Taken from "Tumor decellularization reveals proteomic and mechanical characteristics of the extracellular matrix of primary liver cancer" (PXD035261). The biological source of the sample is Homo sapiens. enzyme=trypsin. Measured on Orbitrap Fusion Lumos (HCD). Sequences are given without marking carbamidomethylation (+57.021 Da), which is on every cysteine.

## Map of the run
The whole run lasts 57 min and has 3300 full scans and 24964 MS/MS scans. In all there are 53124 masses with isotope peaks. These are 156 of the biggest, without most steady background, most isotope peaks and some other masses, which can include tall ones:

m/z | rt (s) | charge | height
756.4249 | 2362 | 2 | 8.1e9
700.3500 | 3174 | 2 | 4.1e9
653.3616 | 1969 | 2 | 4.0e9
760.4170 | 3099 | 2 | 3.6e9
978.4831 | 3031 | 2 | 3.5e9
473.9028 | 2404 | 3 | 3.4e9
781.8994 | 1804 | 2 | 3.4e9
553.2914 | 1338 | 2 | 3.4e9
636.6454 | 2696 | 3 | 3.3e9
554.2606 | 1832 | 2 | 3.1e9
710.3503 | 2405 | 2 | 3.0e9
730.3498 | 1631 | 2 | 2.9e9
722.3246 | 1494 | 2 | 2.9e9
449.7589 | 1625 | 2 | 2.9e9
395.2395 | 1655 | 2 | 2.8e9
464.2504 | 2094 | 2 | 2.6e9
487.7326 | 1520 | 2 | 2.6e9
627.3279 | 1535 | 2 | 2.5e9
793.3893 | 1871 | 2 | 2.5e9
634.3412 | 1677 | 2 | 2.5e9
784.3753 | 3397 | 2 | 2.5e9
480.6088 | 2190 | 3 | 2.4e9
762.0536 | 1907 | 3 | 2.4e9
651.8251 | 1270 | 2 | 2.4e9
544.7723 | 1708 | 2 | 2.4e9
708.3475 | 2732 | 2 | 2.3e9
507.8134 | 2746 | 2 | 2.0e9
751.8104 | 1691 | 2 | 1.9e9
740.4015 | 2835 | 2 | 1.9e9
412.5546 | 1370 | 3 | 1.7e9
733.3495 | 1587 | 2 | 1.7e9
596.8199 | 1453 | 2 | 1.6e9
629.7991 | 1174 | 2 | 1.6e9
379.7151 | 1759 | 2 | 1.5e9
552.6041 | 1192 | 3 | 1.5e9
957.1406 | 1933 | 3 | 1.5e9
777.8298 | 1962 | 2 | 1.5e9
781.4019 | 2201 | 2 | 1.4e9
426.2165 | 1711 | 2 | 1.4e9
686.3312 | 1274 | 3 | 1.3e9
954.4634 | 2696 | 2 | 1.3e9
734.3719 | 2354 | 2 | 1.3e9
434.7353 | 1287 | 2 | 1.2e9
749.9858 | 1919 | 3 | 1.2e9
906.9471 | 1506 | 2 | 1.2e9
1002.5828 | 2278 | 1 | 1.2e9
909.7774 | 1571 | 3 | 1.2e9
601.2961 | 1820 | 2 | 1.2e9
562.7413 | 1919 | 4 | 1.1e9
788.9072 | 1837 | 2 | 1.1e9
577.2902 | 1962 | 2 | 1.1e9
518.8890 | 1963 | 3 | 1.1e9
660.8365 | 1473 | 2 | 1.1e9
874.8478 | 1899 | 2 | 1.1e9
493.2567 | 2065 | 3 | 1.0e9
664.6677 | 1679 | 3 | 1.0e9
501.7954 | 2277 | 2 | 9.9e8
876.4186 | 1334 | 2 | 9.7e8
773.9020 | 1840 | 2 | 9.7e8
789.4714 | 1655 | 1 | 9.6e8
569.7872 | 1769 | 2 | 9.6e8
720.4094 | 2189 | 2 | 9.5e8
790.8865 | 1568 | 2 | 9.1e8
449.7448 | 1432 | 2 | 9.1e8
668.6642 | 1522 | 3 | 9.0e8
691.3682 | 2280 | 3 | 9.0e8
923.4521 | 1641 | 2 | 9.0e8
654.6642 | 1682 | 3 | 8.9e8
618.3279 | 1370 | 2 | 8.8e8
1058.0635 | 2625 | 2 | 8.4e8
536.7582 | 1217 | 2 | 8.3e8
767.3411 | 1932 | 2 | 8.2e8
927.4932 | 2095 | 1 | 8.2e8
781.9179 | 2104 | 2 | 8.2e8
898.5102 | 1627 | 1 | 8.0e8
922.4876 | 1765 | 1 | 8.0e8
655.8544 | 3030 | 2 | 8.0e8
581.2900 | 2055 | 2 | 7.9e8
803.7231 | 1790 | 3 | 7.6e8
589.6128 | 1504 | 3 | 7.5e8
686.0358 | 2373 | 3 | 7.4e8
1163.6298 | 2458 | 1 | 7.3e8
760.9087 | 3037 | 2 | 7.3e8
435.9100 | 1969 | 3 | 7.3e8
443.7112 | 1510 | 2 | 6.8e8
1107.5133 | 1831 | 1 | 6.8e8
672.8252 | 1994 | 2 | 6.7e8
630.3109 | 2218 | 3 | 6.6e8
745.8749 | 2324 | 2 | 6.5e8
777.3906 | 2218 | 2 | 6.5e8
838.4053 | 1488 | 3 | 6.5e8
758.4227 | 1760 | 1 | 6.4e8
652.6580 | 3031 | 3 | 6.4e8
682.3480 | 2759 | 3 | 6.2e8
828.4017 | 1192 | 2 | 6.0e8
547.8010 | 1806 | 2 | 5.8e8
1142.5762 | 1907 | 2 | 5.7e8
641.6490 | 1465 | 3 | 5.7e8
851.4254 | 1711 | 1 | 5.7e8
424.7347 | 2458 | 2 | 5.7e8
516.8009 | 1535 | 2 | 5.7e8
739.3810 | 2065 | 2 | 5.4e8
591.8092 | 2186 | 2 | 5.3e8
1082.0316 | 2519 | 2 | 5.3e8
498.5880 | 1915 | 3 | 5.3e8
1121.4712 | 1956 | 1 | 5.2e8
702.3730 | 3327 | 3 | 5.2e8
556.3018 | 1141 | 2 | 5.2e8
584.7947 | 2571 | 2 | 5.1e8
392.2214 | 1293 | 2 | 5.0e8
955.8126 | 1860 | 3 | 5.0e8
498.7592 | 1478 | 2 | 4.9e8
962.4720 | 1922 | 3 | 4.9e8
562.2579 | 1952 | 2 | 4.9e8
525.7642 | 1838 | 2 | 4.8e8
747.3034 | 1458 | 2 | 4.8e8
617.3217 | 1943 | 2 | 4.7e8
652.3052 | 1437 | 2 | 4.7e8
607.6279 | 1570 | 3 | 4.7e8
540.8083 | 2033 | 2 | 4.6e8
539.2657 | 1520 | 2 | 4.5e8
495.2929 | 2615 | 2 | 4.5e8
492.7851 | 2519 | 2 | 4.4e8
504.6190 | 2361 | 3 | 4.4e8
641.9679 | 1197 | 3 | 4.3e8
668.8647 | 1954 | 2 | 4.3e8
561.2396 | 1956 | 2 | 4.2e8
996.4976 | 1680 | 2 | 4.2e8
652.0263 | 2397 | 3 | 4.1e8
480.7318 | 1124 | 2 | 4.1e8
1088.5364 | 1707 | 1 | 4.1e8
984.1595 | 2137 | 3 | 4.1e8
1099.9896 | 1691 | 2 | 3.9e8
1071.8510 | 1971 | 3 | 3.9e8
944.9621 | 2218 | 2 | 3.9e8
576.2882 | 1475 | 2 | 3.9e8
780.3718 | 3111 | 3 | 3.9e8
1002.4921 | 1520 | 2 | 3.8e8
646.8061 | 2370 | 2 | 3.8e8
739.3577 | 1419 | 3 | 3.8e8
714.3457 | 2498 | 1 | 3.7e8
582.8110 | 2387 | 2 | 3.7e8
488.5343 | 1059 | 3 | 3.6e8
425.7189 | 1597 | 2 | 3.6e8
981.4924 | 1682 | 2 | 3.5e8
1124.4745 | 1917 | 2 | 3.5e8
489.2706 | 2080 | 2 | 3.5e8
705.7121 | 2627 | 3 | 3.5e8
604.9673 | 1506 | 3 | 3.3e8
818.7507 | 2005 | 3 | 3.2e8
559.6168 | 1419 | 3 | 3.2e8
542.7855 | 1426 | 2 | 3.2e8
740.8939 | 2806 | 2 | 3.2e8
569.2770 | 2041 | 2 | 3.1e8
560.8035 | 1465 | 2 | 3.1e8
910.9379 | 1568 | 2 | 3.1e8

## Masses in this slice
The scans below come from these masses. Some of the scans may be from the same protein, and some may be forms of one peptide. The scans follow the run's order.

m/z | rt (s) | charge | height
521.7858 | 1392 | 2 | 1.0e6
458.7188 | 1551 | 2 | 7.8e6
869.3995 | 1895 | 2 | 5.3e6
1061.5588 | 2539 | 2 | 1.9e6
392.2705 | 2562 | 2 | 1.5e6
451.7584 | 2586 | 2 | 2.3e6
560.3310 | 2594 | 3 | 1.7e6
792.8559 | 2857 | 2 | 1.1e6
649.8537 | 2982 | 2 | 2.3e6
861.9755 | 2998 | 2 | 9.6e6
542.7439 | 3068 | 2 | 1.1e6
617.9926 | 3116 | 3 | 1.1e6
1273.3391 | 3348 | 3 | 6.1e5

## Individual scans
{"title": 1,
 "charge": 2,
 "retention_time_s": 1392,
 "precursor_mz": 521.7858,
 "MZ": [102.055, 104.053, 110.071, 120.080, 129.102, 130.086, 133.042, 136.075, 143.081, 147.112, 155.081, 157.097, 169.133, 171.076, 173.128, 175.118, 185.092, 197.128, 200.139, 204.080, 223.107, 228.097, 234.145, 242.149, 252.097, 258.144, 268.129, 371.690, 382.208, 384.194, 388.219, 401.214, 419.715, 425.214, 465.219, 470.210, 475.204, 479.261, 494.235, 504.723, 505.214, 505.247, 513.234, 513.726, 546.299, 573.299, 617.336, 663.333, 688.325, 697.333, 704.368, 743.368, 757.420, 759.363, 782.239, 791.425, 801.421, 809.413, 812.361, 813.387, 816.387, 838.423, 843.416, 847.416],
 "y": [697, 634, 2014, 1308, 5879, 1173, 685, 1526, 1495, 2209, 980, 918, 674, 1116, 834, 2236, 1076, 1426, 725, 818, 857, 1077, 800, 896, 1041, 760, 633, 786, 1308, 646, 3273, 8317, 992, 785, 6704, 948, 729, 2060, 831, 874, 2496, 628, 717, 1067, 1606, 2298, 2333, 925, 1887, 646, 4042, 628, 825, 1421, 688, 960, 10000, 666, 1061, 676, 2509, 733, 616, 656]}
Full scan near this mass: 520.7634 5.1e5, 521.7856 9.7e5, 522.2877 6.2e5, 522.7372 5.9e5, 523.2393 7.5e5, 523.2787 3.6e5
Peak identities: 143.081 is b2; 175.118 is y1; 242.149 is b3; 401.214 is y8 2+; 479.261 is b6-H2O; 546.299 is y5; 617.336 is y6; 704.368 is y7; 801.421 is y8
Peptide: AAVPSAGSVQR (confidence 99%)
From: Protein scribble homolog (SCRIB, Q14160)

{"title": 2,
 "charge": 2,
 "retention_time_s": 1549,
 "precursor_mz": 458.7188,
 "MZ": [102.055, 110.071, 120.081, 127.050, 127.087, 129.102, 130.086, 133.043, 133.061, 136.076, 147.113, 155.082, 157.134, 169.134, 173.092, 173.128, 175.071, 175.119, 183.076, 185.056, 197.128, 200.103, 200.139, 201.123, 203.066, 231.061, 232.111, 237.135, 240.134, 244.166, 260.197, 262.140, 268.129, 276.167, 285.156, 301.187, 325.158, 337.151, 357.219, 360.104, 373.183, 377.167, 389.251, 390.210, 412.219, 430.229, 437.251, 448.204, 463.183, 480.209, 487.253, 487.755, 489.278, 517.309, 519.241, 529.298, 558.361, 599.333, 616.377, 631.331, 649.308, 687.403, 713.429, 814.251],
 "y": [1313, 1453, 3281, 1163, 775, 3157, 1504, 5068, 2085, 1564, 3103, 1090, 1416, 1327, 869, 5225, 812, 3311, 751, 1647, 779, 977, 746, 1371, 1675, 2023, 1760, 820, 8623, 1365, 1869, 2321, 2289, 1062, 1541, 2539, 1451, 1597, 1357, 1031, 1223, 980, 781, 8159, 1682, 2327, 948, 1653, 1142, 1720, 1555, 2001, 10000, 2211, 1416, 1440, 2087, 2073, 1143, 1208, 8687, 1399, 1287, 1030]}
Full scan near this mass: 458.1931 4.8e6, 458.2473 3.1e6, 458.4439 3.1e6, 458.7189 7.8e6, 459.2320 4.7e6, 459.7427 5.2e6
Peak identities: none made
Peptide: unassigned

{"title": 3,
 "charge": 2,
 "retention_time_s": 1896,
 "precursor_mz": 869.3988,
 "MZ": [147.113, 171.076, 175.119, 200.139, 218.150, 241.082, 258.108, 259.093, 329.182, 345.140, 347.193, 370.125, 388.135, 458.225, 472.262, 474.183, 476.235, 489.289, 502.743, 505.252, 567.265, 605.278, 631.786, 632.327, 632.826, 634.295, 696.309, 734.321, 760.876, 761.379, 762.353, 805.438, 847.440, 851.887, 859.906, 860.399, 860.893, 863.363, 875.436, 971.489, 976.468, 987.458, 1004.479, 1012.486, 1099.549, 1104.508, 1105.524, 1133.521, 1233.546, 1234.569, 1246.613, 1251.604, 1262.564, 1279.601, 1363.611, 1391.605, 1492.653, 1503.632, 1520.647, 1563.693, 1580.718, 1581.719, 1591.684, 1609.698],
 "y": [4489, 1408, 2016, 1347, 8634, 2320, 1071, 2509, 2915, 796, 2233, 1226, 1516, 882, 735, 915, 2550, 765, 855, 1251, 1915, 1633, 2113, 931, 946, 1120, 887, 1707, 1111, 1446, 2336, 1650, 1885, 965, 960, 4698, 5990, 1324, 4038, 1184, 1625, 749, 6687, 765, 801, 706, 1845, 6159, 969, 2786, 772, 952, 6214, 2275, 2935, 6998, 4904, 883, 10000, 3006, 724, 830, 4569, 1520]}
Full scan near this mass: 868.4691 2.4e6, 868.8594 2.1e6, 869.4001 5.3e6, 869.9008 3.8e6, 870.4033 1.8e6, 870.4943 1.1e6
Peak identities: 147.113 is y1; 200.139 is y2-H2O; 218.150 is y2; 241.082 is int EE-H2O; 258.108 is int EQ; 259.093 is int EE; 329.182 is y3-H2O; 347.193 is y3; 370.125 is int EEE-H2O; 388.135 is int EEE; 458.225 is y4-H2O; 476.235 is y4; 502.743 is b8 2+; 505.252 is b4; 567.265 is b9 2+; 605.278 is y5; 631.786 is b10 2+; 634.295 is b5; 696.309 is b11 2+; 734.321 is y6; 762.353 is b6; 847.440 is a7; 860.399 is p-H2O 2+; 860.893 is p-NH3 2+; 863.363 is y7; 875.436 is b7; 987.458 is b8-NH3; 1004.479 is b8; 1104.508 is y9; 1105.524 is a9; 1133.521 is b9; 1233.546 is y10; 1234.569 is a10; 1262.564 is b10; 1363.611 is a11; 1391.605 is b11; 1492.653 is a12; 1503.632 is b12-NH3; 1520.647 is b12; 1563.693 is a13; 1591.684 is b13
Peptide: NSFREQLEEEEEAK (confidence 99%)
From: Myosin-9 (MYH9, P35579)

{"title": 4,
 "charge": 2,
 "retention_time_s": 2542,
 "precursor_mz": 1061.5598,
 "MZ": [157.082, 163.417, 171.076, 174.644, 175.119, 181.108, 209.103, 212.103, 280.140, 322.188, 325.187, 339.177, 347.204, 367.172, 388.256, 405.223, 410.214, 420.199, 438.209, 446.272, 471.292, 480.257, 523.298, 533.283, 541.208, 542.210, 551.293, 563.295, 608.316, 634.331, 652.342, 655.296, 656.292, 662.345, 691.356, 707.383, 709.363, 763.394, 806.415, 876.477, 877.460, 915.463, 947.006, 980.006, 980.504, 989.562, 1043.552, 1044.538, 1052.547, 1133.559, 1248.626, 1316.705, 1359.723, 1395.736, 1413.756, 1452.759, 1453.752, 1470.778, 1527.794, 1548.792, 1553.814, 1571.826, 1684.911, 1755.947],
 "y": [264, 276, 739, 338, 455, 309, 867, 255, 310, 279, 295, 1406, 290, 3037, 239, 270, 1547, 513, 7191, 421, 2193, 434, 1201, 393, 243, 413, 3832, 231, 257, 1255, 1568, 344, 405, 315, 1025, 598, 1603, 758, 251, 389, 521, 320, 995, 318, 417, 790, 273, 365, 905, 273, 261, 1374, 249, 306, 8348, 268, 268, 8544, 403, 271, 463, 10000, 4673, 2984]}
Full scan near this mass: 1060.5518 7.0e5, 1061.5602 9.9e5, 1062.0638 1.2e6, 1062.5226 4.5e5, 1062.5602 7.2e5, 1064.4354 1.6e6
Peak identities: 175.119 is y1; 181.108 is int AH-CO; 209.103 is int AH; 212.103 is b3-H2O; 280.140 is int AHA; 322.188 is int HAI; 339.177 is a4; 347.204 is y3; 367.172 is b4; 410.214 is a5; 420.199 is b5-H2O; 438.209 is b5; 446.272 is y4; 523.298 is a6; 533.283 is b6-H2O; 551.293 is b6; 634.331 is b7-H2O; 652.342 is b7; 662.345 is y6; 691.356 is b8-H2O; 707.383 is y13 2+; 709.363 is b8; 763.394 is y7; 806.415 is b9; 876.477 is y8; 947.006 is y18 2+; 989.562 is y9; 1052.547 is p-H2O 2+; 1133.559 is b12; 1316.705 is y12; 1359.723 is b14; 1395.736 is y13-H2O; 1413.756 is y13; 1452.759 is y14-H2O; 1453.752 is y14-NH3; 1470.778 is y14; 1553.814 is y15-H2O; 1571.826 is y15; 1684.911 is y16; 1755.947 is y17
Peptide: ASAHAITGPPTELITSEVTAR (confidence 99%)
From: Collagen alpha-1(XIV) chain (COL14A1, Q05707)

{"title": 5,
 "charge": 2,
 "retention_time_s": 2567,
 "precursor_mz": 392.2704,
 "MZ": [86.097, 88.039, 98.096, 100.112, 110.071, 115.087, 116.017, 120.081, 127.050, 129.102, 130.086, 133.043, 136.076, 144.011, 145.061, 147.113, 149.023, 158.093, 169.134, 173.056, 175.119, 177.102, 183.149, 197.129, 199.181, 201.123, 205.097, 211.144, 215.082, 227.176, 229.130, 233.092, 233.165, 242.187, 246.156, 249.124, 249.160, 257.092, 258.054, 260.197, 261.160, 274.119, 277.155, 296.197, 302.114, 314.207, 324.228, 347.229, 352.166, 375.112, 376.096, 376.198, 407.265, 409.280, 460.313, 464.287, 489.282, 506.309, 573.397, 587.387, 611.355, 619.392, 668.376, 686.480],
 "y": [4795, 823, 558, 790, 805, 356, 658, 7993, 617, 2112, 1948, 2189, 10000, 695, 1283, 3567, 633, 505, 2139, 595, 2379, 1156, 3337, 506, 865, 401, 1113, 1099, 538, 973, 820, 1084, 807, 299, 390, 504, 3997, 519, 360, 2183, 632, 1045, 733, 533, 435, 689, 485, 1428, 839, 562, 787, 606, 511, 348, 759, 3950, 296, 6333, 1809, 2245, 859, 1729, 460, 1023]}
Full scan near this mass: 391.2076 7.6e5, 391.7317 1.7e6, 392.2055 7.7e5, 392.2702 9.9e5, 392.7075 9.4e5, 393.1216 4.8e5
Peak identities: 86.097 is L/I immonium; 129.102 is y1-H2O; 130.086 is y1-NH3; 147.113 is y1; 183.149 is a2; 211.144 is b2; 242.187 is y2-H2O; 260.197 is y2; 296.197 is int LIS-H2O; 314.207 is int LIS; 324.228 is b3; 347.229 is y3; 460.313 is y4; 573.397 is y5; 686.480 is y6
Peptide: PLLISLK (confidence 25%) / PILISLK (confidence 25%) / PIIISLK (confidence 25%) / PLLSLLK (confidence 15%)
From: Coronin-1A (CORO1A, P31146) (or a close relative), if the peptide is right

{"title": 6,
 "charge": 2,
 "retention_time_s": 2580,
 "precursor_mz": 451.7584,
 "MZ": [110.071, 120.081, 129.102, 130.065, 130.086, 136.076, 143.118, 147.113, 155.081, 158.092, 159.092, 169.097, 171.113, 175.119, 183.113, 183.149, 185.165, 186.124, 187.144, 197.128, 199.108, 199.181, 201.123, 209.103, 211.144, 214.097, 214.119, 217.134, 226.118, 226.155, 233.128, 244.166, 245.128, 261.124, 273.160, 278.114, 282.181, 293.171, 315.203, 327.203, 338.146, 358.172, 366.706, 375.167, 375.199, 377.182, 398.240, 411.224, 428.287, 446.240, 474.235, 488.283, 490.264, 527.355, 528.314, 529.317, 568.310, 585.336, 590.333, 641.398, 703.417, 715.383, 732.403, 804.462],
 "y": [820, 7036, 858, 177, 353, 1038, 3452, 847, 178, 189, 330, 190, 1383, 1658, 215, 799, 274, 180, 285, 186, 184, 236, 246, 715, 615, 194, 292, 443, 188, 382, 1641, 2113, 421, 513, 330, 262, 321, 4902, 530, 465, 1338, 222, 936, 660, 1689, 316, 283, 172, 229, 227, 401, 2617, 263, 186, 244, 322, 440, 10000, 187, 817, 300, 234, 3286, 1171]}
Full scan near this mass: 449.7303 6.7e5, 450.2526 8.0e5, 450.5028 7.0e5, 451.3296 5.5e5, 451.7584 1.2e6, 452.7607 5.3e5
Peak identities: 120.081 is F immonium; 143.118 is a2; 158.092 is y1-NH3; 171.113 is b2; 175.119 is y1; 183.149 is int PL-CO; 211.144 is int PL; 217.134 is int FP-CO; 245.128 is int FP; 282.181 is int PLA; 293.171 is y5 2+; 358.172 is y3-NH3; 366.706 is y6 2+; 375.199 is y3; 411.224 is int PLAE; 488.283 is y4; 528.314 is b5; 568.310 is y5-NH3; 585.336 is y5; 715.383 is y6-NH3; 732.403 is y6
Peptide: GIFPLAER (confidence 99%)
From: Cytochrome P450 2C9 (CYP2C9, P11712)

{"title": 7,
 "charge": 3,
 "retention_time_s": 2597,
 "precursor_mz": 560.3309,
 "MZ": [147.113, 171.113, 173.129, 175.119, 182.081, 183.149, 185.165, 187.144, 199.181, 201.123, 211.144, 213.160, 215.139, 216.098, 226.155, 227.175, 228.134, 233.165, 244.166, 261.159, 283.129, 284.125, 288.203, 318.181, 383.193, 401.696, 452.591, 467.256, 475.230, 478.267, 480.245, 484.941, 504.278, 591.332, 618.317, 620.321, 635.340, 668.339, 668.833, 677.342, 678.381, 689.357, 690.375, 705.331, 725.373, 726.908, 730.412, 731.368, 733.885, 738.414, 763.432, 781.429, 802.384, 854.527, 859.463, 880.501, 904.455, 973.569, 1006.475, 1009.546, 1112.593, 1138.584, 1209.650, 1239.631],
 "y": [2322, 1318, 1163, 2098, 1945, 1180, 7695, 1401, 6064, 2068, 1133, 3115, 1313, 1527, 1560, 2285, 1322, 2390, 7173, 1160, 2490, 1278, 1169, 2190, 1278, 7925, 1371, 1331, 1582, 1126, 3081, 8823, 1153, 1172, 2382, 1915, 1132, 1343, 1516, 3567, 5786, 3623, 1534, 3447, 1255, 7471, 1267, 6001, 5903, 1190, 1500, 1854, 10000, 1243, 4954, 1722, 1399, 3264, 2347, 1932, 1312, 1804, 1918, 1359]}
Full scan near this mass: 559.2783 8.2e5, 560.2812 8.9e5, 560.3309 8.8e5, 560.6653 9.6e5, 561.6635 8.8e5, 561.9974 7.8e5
Peak identities: 147.113 is y1; 199.181 is a2; 226.155 is y2-H2O; 227.175 is b2; 244.166 is y2; 284.125 is int PGE; 383.193 is int PGEV; 452.591 is y12 3+; 480.245 is int PPGEV; 484.941 is y13 3+; 618.317 is y5-NH3; 635.340 is y5; 678.381 is y12 2+; 726.908 is y13 2+; 730.412 is int PLKDIY; 763.432 is y6; 973.569 is y8
Peptide: ILPPGEVPLKDIYPK (confidence 99%)
From: von Willebrand factor A domain-containing protein 8 (VWA8, A3KMH1)
Likely co-fragmented peptide: LVINTEEVFRPYAK/3 at m/z 560.31, with 213.160 is b2; 478.267 is y4; 781.429 is y6; 880.501 is y7; 1009.546 is y8; 1138.584 is y9; 1239.631 is y10

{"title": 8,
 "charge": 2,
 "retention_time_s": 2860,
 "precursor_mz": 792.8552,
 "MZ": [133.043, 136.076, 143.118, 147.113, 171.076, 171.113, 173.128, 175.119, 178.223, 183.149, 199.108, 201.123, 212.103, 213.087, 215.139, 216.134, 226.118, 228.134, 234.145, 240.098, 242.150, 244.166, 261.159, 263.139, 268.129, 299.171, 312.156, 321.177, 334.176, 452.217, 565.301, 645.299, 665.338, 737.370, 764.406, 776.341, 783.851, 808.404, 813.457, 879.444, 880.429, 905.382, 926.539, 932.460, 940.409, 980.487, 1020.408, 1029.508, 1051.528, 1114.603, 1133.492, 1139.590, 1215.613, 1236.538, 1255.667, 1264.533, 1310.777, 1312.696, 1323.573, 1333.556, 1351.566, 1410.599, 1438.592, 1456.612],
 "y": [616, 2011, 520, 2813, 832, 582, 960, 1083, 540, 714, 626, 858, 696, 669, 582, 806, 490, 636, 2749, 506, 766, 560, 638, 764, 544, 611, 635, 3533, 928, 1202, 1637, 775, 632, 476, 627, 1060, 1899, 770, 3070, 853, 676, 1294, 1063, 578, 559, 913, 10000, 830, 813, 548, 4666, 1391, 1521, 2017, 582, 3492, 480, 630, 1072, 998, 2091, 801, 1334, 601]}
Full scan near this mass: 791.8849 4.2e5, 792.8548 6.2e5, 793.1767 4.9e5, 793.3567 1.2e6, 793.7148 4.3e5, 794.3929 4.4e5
Peak identities: 147.113 is y1; 216.134 is y2-H2O; 234.145 is y2; 321.177 is y3; 452.217 is y4; 565.301 is y5; 645.299 is b5; 776.341 is b6; 783.851 is p-H2O 2+; 905.382 is b7; 940.409 is y8; 1020.408 is b8; 1133.492 is b9; 1236.538 is a10; 1264.533 is b10; 1323.573 is a11; 1333.556 is b11-H2O; 1351.566 is b11; 1410.599 is a12; 1438.592 is b12
Peptide: [Gln->pyro-Glu]-QFRTEMEDLMSSK (confidence 99%)
From: Myosin-9 (MYH9, P35579)

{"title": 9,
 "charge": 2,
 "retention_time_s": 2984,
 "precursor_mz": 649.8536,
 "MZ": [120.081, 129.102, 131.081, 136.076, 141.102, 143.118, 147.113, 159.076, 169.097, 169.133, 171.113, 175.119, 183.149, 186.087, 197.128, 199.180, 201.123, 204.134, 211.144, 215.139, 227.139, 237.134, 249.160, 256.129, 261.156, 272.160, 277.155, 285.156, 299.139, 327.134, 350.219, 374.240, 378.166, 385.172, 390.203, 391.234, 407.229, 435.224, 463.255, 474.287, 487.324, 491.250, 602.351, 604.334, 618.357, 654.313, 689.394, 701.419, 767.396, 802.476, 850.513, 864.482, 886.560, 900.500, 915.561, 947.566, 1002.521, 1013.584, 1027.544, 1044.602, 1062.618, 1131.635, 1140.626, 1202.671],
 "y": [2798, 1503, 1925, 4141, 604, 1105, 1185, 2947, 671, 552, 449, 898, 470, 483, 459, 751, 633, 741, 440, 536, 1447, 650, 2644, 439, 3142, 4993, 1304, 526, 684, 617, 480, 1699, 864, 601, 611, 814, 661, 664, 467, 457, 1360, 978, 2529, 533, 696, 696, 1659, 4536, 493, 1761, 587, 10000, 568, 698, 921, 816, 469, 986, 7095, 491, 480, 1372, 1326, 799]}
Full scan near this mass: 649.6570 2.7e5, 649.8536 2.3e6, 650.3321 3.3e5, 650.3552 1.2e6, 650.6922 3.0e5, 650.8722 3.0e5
Peak identities: 129.102 is y1-H2O; 131.081 is a2; 136.076 is Y immonium; 143.118 is int IG-CO; 147.113 is y1; 159.076 is b2; 171.113 is int IG; 204.134 is y2; 249.160 is int LY-CO; 261.156 is y3; 272.160 is b3; 277.155 is int LY; 299.139 is int YY-CO; 327.134 is int YY; 374.240 is y4; 378.166 is int YVD; 407.229 is a4; 435.224 is b4; 487.324 is y5; 491.250 is int YVDL; 602.351 is y6; 701.419 is y7; 864.482 is y8; 1027.544 is y9; 1140.626 is y10
Peptide: SALYYVDLIGGK (confidence 99%)
From: Acylamino-acid-releasing enzyme (APEH, P13798)

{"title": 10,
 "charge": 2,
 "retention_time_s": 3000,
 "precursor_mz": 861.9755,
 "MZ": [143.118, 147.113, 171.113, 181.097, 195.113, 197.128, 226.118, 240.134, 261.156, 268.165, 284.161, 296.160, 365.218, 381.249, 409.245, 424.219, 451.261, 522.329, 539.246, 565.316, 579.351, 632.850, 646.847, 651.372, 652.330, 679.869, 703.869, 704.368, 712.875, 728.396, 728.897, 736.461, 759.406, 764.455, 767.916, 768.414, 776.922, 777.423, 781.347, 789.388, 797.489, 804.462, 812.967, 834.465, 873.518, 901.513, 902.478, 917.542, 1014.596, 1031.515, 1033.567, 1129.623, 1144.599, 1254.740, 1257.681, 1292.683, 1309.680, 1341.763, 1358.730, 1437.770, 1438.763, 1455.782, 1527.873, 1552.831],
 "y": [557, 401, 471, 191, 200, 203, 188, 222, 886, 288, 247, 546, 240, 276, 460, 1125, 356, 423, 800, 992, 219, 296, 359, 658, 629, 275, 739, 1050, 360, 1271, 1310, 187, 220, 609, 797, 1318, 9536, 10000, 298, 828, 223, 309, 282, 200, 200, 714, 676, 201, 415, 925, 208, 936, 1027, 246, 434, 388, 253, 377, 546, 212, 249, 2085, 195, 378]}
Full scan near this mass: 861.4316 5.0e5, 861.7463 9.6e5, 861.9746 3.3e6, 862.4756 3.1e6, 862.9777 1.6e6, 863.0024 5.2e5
Peak identities: 143.118 is a2; 147.113 is y1; 171.113 is b2; 195.113 is int PP; 261.156 is y2; 268.165 is b3; 296.160 is int PPT; 365.218 is b4; 409.245 is int LPPT; 424.219 is y3; 522.329 is int PPTLL; 539.246 is y4; 579.351 is b6; 651.372 is int PPTLLE; 652.330 is y5; 679.869 is y11 2+; 728.396 is y12 2+; 728.897 is y12 2+ isotope; 767.916 is y13-H2O 2+; 768.414 is y13-NH3 2+; 776.922 is y13 2+; 777.423 is y13 2+ isotope; 789.388 is y6; 902.478 is y7; 1031.515 is y8; 1144.599 is y9; 1257.681 is y10; 1358.730 is y11; 1437.770 is y12-H2O; 1438.763 is y12-NH3; 1455.782 is y12; 1552.831 is y13
Peptide: GLPPTLLELHLDYNK (confidence 99%)
From: Asporin (ASPN, Q9BXN1)

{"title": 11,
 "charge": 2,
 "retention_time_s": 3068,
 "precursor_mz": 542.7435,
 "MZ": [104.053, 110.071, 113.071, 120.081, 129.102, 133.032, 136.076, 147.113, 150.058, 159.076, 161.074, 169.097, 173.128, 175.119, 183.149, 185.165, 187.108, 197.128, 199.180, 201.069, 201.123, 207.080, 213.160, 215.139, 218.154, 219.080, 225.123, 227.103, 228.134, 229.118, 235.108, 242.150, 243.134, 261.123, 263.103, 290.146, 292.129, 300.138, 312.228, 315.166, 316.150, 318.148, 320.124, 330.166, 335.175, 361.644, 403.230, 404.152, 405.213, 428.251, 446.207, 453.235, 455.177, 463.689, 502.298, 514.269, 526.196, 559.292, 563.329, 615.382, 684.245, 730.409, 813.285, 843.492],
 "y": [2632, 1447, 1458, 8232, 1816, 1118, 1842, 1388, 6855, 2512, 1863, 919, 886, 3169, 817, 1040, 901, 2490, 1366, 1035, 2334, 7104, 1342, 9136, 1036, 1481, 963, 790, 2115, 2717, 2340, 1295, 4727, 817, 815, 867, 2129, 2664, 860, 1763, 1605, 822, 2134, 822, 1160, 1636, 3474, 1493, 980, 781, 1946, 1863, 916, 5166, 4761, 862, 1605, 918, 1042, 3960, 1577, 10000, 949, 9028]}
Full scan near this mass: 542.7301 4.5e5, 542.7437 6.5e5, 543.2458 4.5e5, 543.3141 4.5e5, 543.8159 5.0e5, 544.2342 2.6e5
Peak identities: 104.053 is M immonium; 120.081 is F immonium; 150.058 is y1; 201.069 is b2-H2O; 207.080 is y2; 219.080 is b2; 300.138 is b3-H2O; 315.166 is int SVQ; 318.148 is b3; 320.124 is int GN[Deamidated]F; 428.251 is int SVQL; 446.207 is b4; 526.196 is y5; 559.292 is b5
Peptide: MSVQLGN[Deamidated]FGM (confidence 95%)
From: Asporin (ASPN, Q9BXN1)

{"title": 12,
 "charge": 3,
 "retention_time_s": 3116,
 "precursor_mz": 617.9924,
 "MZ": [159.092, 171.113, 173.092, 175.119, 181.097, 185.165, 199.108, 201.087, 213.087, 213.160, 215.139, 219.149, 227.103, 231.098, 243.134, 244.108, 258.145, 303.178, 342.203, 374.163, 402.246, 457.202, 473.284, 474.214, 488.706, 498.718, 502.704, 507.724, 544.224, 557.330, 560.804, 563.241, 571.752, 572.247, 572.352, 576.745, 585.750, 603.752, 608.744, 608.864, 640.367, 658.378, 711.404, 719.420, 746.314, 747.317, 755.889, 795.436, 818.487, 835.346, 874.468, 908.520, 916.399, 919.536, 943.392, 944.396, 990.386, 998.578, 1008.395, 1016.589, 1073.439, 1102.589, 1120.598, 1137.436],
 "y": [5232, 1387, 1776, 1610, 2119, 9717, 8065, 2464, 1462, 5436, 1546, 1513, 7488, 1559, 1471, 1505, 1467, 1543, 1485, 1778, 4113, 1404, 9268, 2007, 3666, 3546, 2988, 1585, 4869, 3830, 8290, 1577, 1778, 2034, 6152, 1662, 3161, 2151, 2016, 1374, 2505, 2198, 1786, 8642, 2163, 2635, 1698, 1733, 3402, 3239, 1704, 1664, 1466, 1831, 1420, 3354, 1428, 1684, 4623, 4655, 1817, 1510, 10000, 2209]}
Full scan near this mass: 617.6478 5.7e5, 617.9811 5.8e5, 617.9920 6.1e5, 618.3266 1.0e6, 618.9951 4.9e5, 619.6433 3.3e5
Peak identities: 159.092 is W immonium; 185.165 is a2; 213.160 is b2; 258.145 is y2-H2O; 342.203 is b3; 557.330 is y5; 560.804 is y10 2+; 640.367 is y6-H2O; 658.378 is y6; 755.889 is y13 2+; 795.436 is y7; 908.520 is y8; 1102.589 is y10-H2O; 1120.598 is y10
Peptide: VLEFGWPDLHTPALEK (confidence 90%)
From: Tensin-1 (TNS1, Q9HBL0)
Likely co-fragmented peptide: AEYEGDGIPTVFVAVAGR/3 at m/z 617.65, with 175.119 is y1; 201.087 is b2; 303.178 is y3; 402.246 is y4; 473.284 is y5; 572.352 is y6; 719.420 is y7; 818.487 is y8; 835.346 is b8; 919.536 is y9; 1016.589 is y10

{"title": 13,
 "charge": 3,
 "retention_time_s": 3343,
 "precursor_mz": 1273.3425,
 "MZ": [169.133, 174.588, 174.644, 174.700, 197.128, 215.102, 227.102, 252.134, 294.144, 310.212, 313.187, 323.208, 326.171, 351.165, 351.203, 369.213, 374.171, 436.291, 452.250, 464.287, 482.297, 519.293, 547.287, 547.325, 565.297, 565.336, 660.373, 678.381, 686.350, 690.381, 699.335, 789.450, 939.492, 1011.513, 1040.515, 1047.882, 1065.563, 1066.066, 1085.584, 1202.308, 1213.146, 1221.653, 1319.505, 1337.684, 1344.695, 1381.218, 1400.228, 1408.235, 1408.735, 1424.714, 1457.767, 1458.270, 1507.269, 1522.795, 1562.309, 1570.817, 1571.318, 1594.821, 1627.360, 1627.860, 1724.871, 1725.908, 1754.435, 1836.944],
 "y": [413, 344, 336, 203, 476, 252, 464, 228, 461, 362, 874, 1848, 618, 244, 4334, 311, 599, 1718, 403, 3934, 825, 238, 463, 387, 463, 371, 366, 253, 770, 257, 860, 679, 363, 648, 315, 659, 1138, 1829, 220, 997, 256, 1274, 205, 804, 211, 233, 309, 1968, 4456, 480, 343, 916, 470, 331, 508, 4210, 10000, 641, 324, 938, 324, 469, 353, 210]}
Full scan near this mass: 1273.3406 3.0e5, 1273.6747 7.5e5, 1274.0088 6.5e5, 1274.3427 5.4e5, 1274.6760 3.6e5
Peak identities: 215.102 is b2; 252.134 is int PGP; 294.144 is b3-H2O; 310.212 is int PVI; 313.187 is int PSK; 323.208 is int KPP; 326.171 is int PEV; 351.165 is b4-H2O; 351.203 is int PGPV; 374.171 is int PFE; 464.287 is int PGPVI; 547.287 is b6-H2O; 565.297 is b6; 660.373 is b7-H2O; 678.381 is b7; 686.350 is int PFEPSK; 699.335 is int PEVPFE; 1040.515 is y8; 1065.563 is y19 2+; 1066.066 is y19 2+ isotope; 1213.146 is y22-NH3 2+; 1221.653 is y22 2+; 1337.684 is y11; 1408.235 is y25 2+; 1408.735 is y25 2+ isotope; 1424.714 is y12; 1457.767 is y26 2+; 1458.270 is y26 2+ isotope; 1562.309 is y28-NH3 2+; 1570.817 is y28 2+; 1571.318 is y28 2+ isotope; 1594.821 is y14; 1627.360 is y29 2+; 1627.860 is y29 2+ isotope; 1836.944 is y16
Peptide: [Acetyl]-ATPGPVIPEVPFEPSKPPVIEGLSPTVYRNPESFK (confidence 90%)
From: HIG1 domain family member 2A, mitochondrial (HIGD2A, Q9BW72)

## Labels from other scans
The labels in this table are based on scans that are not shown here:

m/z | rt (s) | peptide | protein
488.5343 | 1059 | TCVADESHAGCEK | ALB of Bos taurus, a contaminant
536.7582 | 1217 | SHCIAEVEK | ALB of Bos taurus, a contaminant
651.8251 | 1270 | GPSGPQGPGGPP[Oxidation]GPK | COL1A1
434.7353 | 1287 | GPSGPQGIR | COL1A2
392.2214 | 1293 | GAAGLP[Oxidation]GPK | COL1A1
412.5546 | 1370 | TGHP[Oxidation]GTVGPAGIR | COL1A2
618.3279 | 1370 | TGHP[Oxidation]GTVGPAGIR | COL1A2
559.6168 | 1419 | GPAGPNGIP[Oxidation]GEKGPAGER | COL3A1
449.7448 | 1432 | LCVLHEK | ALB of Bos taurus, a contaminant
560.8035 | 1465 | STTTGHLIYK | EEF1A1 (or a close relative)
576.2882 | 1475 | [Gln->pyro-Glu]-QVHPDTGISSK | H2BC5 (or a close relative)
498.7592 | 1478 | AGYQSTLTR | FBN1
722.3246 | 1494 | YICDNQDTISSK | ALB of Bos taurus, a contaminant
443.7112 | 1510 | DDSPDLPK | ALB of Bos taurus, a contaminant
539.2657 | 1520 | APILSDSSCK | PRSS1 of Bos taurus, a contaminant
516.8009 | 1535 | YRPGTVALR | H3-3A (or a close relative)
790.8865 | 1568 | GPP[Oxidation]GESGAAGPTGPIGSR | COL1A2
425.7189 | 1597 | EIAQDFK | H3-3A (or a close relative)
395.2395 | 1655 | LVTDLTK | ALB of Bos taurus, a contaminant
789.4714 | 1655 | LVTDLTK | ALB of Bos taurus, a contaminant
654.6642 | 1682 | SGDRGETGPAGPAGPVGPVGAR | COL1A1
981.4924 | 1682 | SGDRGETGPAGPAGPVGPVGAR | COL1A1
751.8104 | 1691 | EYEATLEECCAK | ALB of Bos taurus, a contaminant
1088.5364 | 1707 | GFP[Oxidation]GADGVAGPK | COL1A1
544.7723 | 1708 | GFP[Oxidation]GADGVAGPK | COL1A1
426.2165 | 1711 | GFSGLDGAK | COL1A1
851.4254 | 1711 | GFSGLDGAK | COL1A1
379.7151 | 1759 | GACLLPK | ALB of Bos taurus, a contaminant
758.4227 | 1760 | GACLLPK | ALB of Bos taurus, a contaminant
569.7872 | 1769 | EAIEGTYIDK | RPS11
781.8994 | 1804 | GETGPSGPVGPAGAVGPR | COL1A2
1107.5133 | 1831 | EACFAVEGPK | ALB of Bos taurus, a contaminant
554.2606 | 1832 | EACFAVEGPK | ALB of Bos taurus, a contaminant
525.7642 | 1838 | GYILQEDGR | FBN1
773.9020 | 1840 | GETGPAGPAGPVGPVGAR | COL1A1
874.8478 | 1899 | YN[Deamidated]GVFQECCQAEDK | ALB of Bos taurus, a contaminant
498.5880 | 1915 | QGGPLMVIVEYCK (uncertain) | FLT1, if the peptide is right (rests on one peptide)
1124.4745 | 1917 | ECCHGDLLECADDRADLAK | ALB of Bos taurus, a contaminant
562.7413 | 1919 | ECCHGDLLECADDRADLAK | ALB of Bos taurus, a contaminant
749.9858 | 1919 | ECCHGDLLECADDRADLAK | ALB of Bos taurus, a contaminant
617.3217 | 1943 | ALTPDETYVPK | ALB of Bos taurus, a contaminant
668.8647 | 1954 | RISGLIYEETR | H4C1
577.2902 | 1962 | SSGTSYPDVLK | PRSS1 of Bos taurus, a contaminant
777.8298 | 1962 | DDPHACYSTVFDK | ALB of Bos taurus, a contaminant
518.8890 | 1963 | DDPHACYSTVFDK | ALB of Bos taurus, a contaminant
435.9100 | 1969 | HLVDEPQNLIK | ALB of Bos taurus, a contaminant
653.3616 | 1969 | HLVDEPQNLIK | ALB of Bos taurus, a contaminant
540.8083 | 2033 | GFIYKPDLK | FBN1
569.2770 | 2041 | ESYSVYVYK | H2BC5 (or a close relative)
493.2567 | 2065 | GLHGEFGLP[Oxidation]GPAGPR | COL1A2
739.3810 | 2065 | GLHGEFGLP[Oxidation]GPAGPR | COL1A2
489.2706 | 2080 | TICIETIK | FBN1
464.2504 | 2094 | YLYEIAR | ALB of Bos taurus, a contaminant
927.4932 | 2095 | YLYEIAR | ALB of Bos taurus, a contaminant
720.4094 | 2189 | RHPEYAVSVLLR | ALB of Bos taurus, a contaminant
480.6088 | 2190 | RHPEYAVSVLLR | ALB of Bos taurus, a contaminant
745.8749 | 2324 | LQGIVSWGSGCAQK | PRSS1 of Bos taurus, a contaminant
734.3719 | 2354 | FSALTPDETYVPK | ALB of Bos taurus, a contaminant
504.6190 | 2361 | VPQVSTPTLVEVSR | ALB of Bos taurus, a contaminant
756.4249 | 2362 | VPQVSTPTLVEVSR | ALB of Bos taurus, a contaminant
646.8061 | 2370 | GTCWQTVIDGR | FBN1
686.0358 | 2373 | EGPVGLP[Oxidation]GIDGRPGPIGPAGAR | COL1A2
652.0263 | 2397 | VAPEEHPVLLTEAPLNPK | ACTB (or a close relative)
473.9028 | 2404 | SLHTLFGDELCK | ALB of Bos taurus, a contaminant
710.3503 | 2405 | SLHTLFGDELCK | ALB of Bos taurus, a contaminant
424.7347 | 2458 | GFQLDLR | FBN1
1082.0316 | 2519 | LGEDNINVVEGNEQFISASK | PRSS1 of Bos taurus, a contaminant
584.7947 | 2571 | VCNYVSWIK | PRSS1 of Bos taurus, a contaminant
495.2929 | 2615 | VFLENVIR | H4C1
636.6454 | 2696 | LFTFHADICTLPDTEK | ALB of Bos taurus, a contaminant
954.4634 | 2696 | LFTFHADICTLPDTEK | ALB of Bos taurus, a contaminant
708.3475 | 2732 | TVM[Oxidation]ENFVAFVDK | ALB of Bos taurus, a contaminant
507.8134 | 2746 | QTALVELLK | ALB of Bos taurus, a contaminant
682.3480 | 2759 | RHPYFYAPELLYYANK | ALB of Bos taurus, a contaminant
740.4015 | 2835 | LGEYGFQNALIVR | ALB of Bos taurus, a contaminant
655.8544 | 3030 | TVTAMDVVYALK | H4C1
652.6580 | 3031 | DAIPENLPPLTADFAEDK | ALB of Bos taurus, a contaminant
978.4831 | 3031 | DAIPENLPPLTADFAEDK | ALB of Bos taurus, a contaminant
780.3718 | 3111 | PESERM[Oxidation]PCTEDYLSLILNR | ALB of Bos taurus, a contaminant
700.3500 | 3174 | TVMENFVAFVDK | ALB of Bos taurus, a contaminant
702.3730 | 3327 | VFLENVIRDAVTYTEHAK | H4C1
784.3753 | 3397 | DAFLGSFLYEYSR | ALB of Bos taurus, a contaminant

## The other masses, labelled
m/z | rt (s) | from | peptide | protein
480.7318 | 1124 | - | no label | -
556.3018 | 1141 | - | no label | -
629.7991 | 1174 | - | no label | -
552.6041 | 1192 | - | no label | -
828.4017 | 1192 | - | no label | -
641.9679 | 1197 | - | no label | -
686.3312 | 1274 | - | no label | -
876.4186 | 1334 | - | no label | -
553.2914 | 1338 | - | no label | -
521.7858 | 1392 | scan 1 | AAVPSAGSVQR | SCRIB
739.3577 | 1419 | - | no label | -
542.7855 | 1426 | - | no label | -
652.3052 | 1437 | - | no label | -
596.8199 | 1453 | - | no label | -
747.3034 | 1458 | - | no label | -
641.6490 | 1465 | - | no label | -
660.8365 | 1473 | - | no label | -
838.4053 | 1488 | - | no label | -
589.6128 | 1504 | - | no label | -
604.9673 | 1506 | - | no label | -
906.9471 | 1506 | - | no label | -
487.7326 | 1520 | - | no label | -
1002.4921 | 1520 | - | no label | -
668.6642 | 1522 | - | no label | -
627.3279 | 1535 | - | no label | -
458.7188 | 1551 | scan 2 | no label | -
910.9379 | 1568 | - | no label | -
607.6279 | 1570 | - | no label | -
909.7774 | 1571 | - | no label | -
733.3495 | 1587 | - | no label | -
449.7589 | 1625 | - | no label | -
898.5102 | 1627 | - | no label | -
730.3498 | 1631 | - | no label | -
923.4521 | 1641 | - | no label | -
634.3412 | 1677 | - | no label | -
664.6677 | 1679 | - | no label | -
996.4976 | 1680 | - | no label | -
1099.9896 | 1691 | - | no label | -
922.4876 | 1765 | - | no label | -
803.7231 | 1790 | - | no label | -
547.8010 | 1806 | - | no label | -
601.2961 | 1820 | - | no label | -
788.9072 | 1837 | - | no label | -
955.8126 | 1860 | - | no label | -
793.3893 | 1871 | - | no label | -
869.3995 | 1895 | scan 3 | NSFREQLEEEEEAK | MYH9
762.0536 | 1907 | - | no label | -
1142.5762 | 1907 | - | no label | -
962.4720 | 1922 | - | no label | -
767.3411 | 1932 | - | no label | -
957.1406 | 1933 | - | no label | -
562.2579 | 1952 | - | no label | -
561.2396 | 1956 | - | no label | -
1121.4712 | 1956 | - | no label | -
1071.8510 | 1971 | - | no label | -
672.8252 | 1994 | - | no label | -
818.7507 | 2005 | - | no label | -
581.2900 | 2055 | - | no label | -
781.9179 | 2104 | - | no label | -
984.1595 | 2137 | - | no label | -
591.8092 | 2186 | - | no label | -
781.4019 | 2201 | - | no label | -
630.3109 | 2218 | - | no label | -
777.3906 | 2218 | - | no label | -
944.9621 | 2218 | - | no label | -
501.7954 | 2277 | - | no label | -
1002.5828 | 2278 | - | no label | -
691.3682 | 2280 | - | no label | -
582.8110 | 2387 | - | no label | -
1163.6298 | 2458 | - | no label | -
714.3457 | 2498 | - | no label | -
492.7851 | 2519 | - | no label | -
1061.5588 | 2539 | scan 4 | ASAHAITGPPTELITSEVTAR | COL14A1
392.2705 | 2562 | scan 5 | PLLISLK (only a guess) | CORO1A (or a close relative), if the peptide is right
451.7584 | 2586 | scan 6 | GIFPLAER | CYP2C9
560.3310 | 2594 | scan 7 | ILPPGEVPLKDIYPK | VWA8
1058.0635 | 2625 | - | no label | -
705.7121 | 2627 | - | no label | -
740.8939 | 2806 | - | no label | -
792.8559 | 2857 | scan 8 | [Gln->pyro-Glu]-QFRTEMEDLMSSK | MYH9
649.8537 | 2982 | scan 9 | SALYYVDLIGGK | APEH
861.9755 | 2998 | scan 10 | GLPPTLLELHLDYNK | ASPN
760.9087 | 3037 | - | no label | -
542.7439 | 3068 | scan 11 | MSVQLGN[Deamidated]FGM | ASPN
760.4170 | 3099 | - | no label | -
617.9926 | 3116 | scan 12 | VLEFGWPDLHTPALEK | TNS1
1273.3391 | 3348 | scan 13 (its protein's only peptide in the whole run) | [Acetyl]-ATPGPVIPEVPFEPSKPPVIEGLSPTVYRNPESFK | HIGD2A (rests on one peptide)

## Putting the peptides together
- Scans 3 and 8: 2 peptides of Myosin-9 (MYH9, P35579). These scans cover residues 1339-1352 and 1501-1513 of its 1960 residues.
- Scans 10 and 11: 2 peptides of Asporin (ASPN, Q9BXN1). These scans cover residues 238-252 and 371-380 of its 380 residues.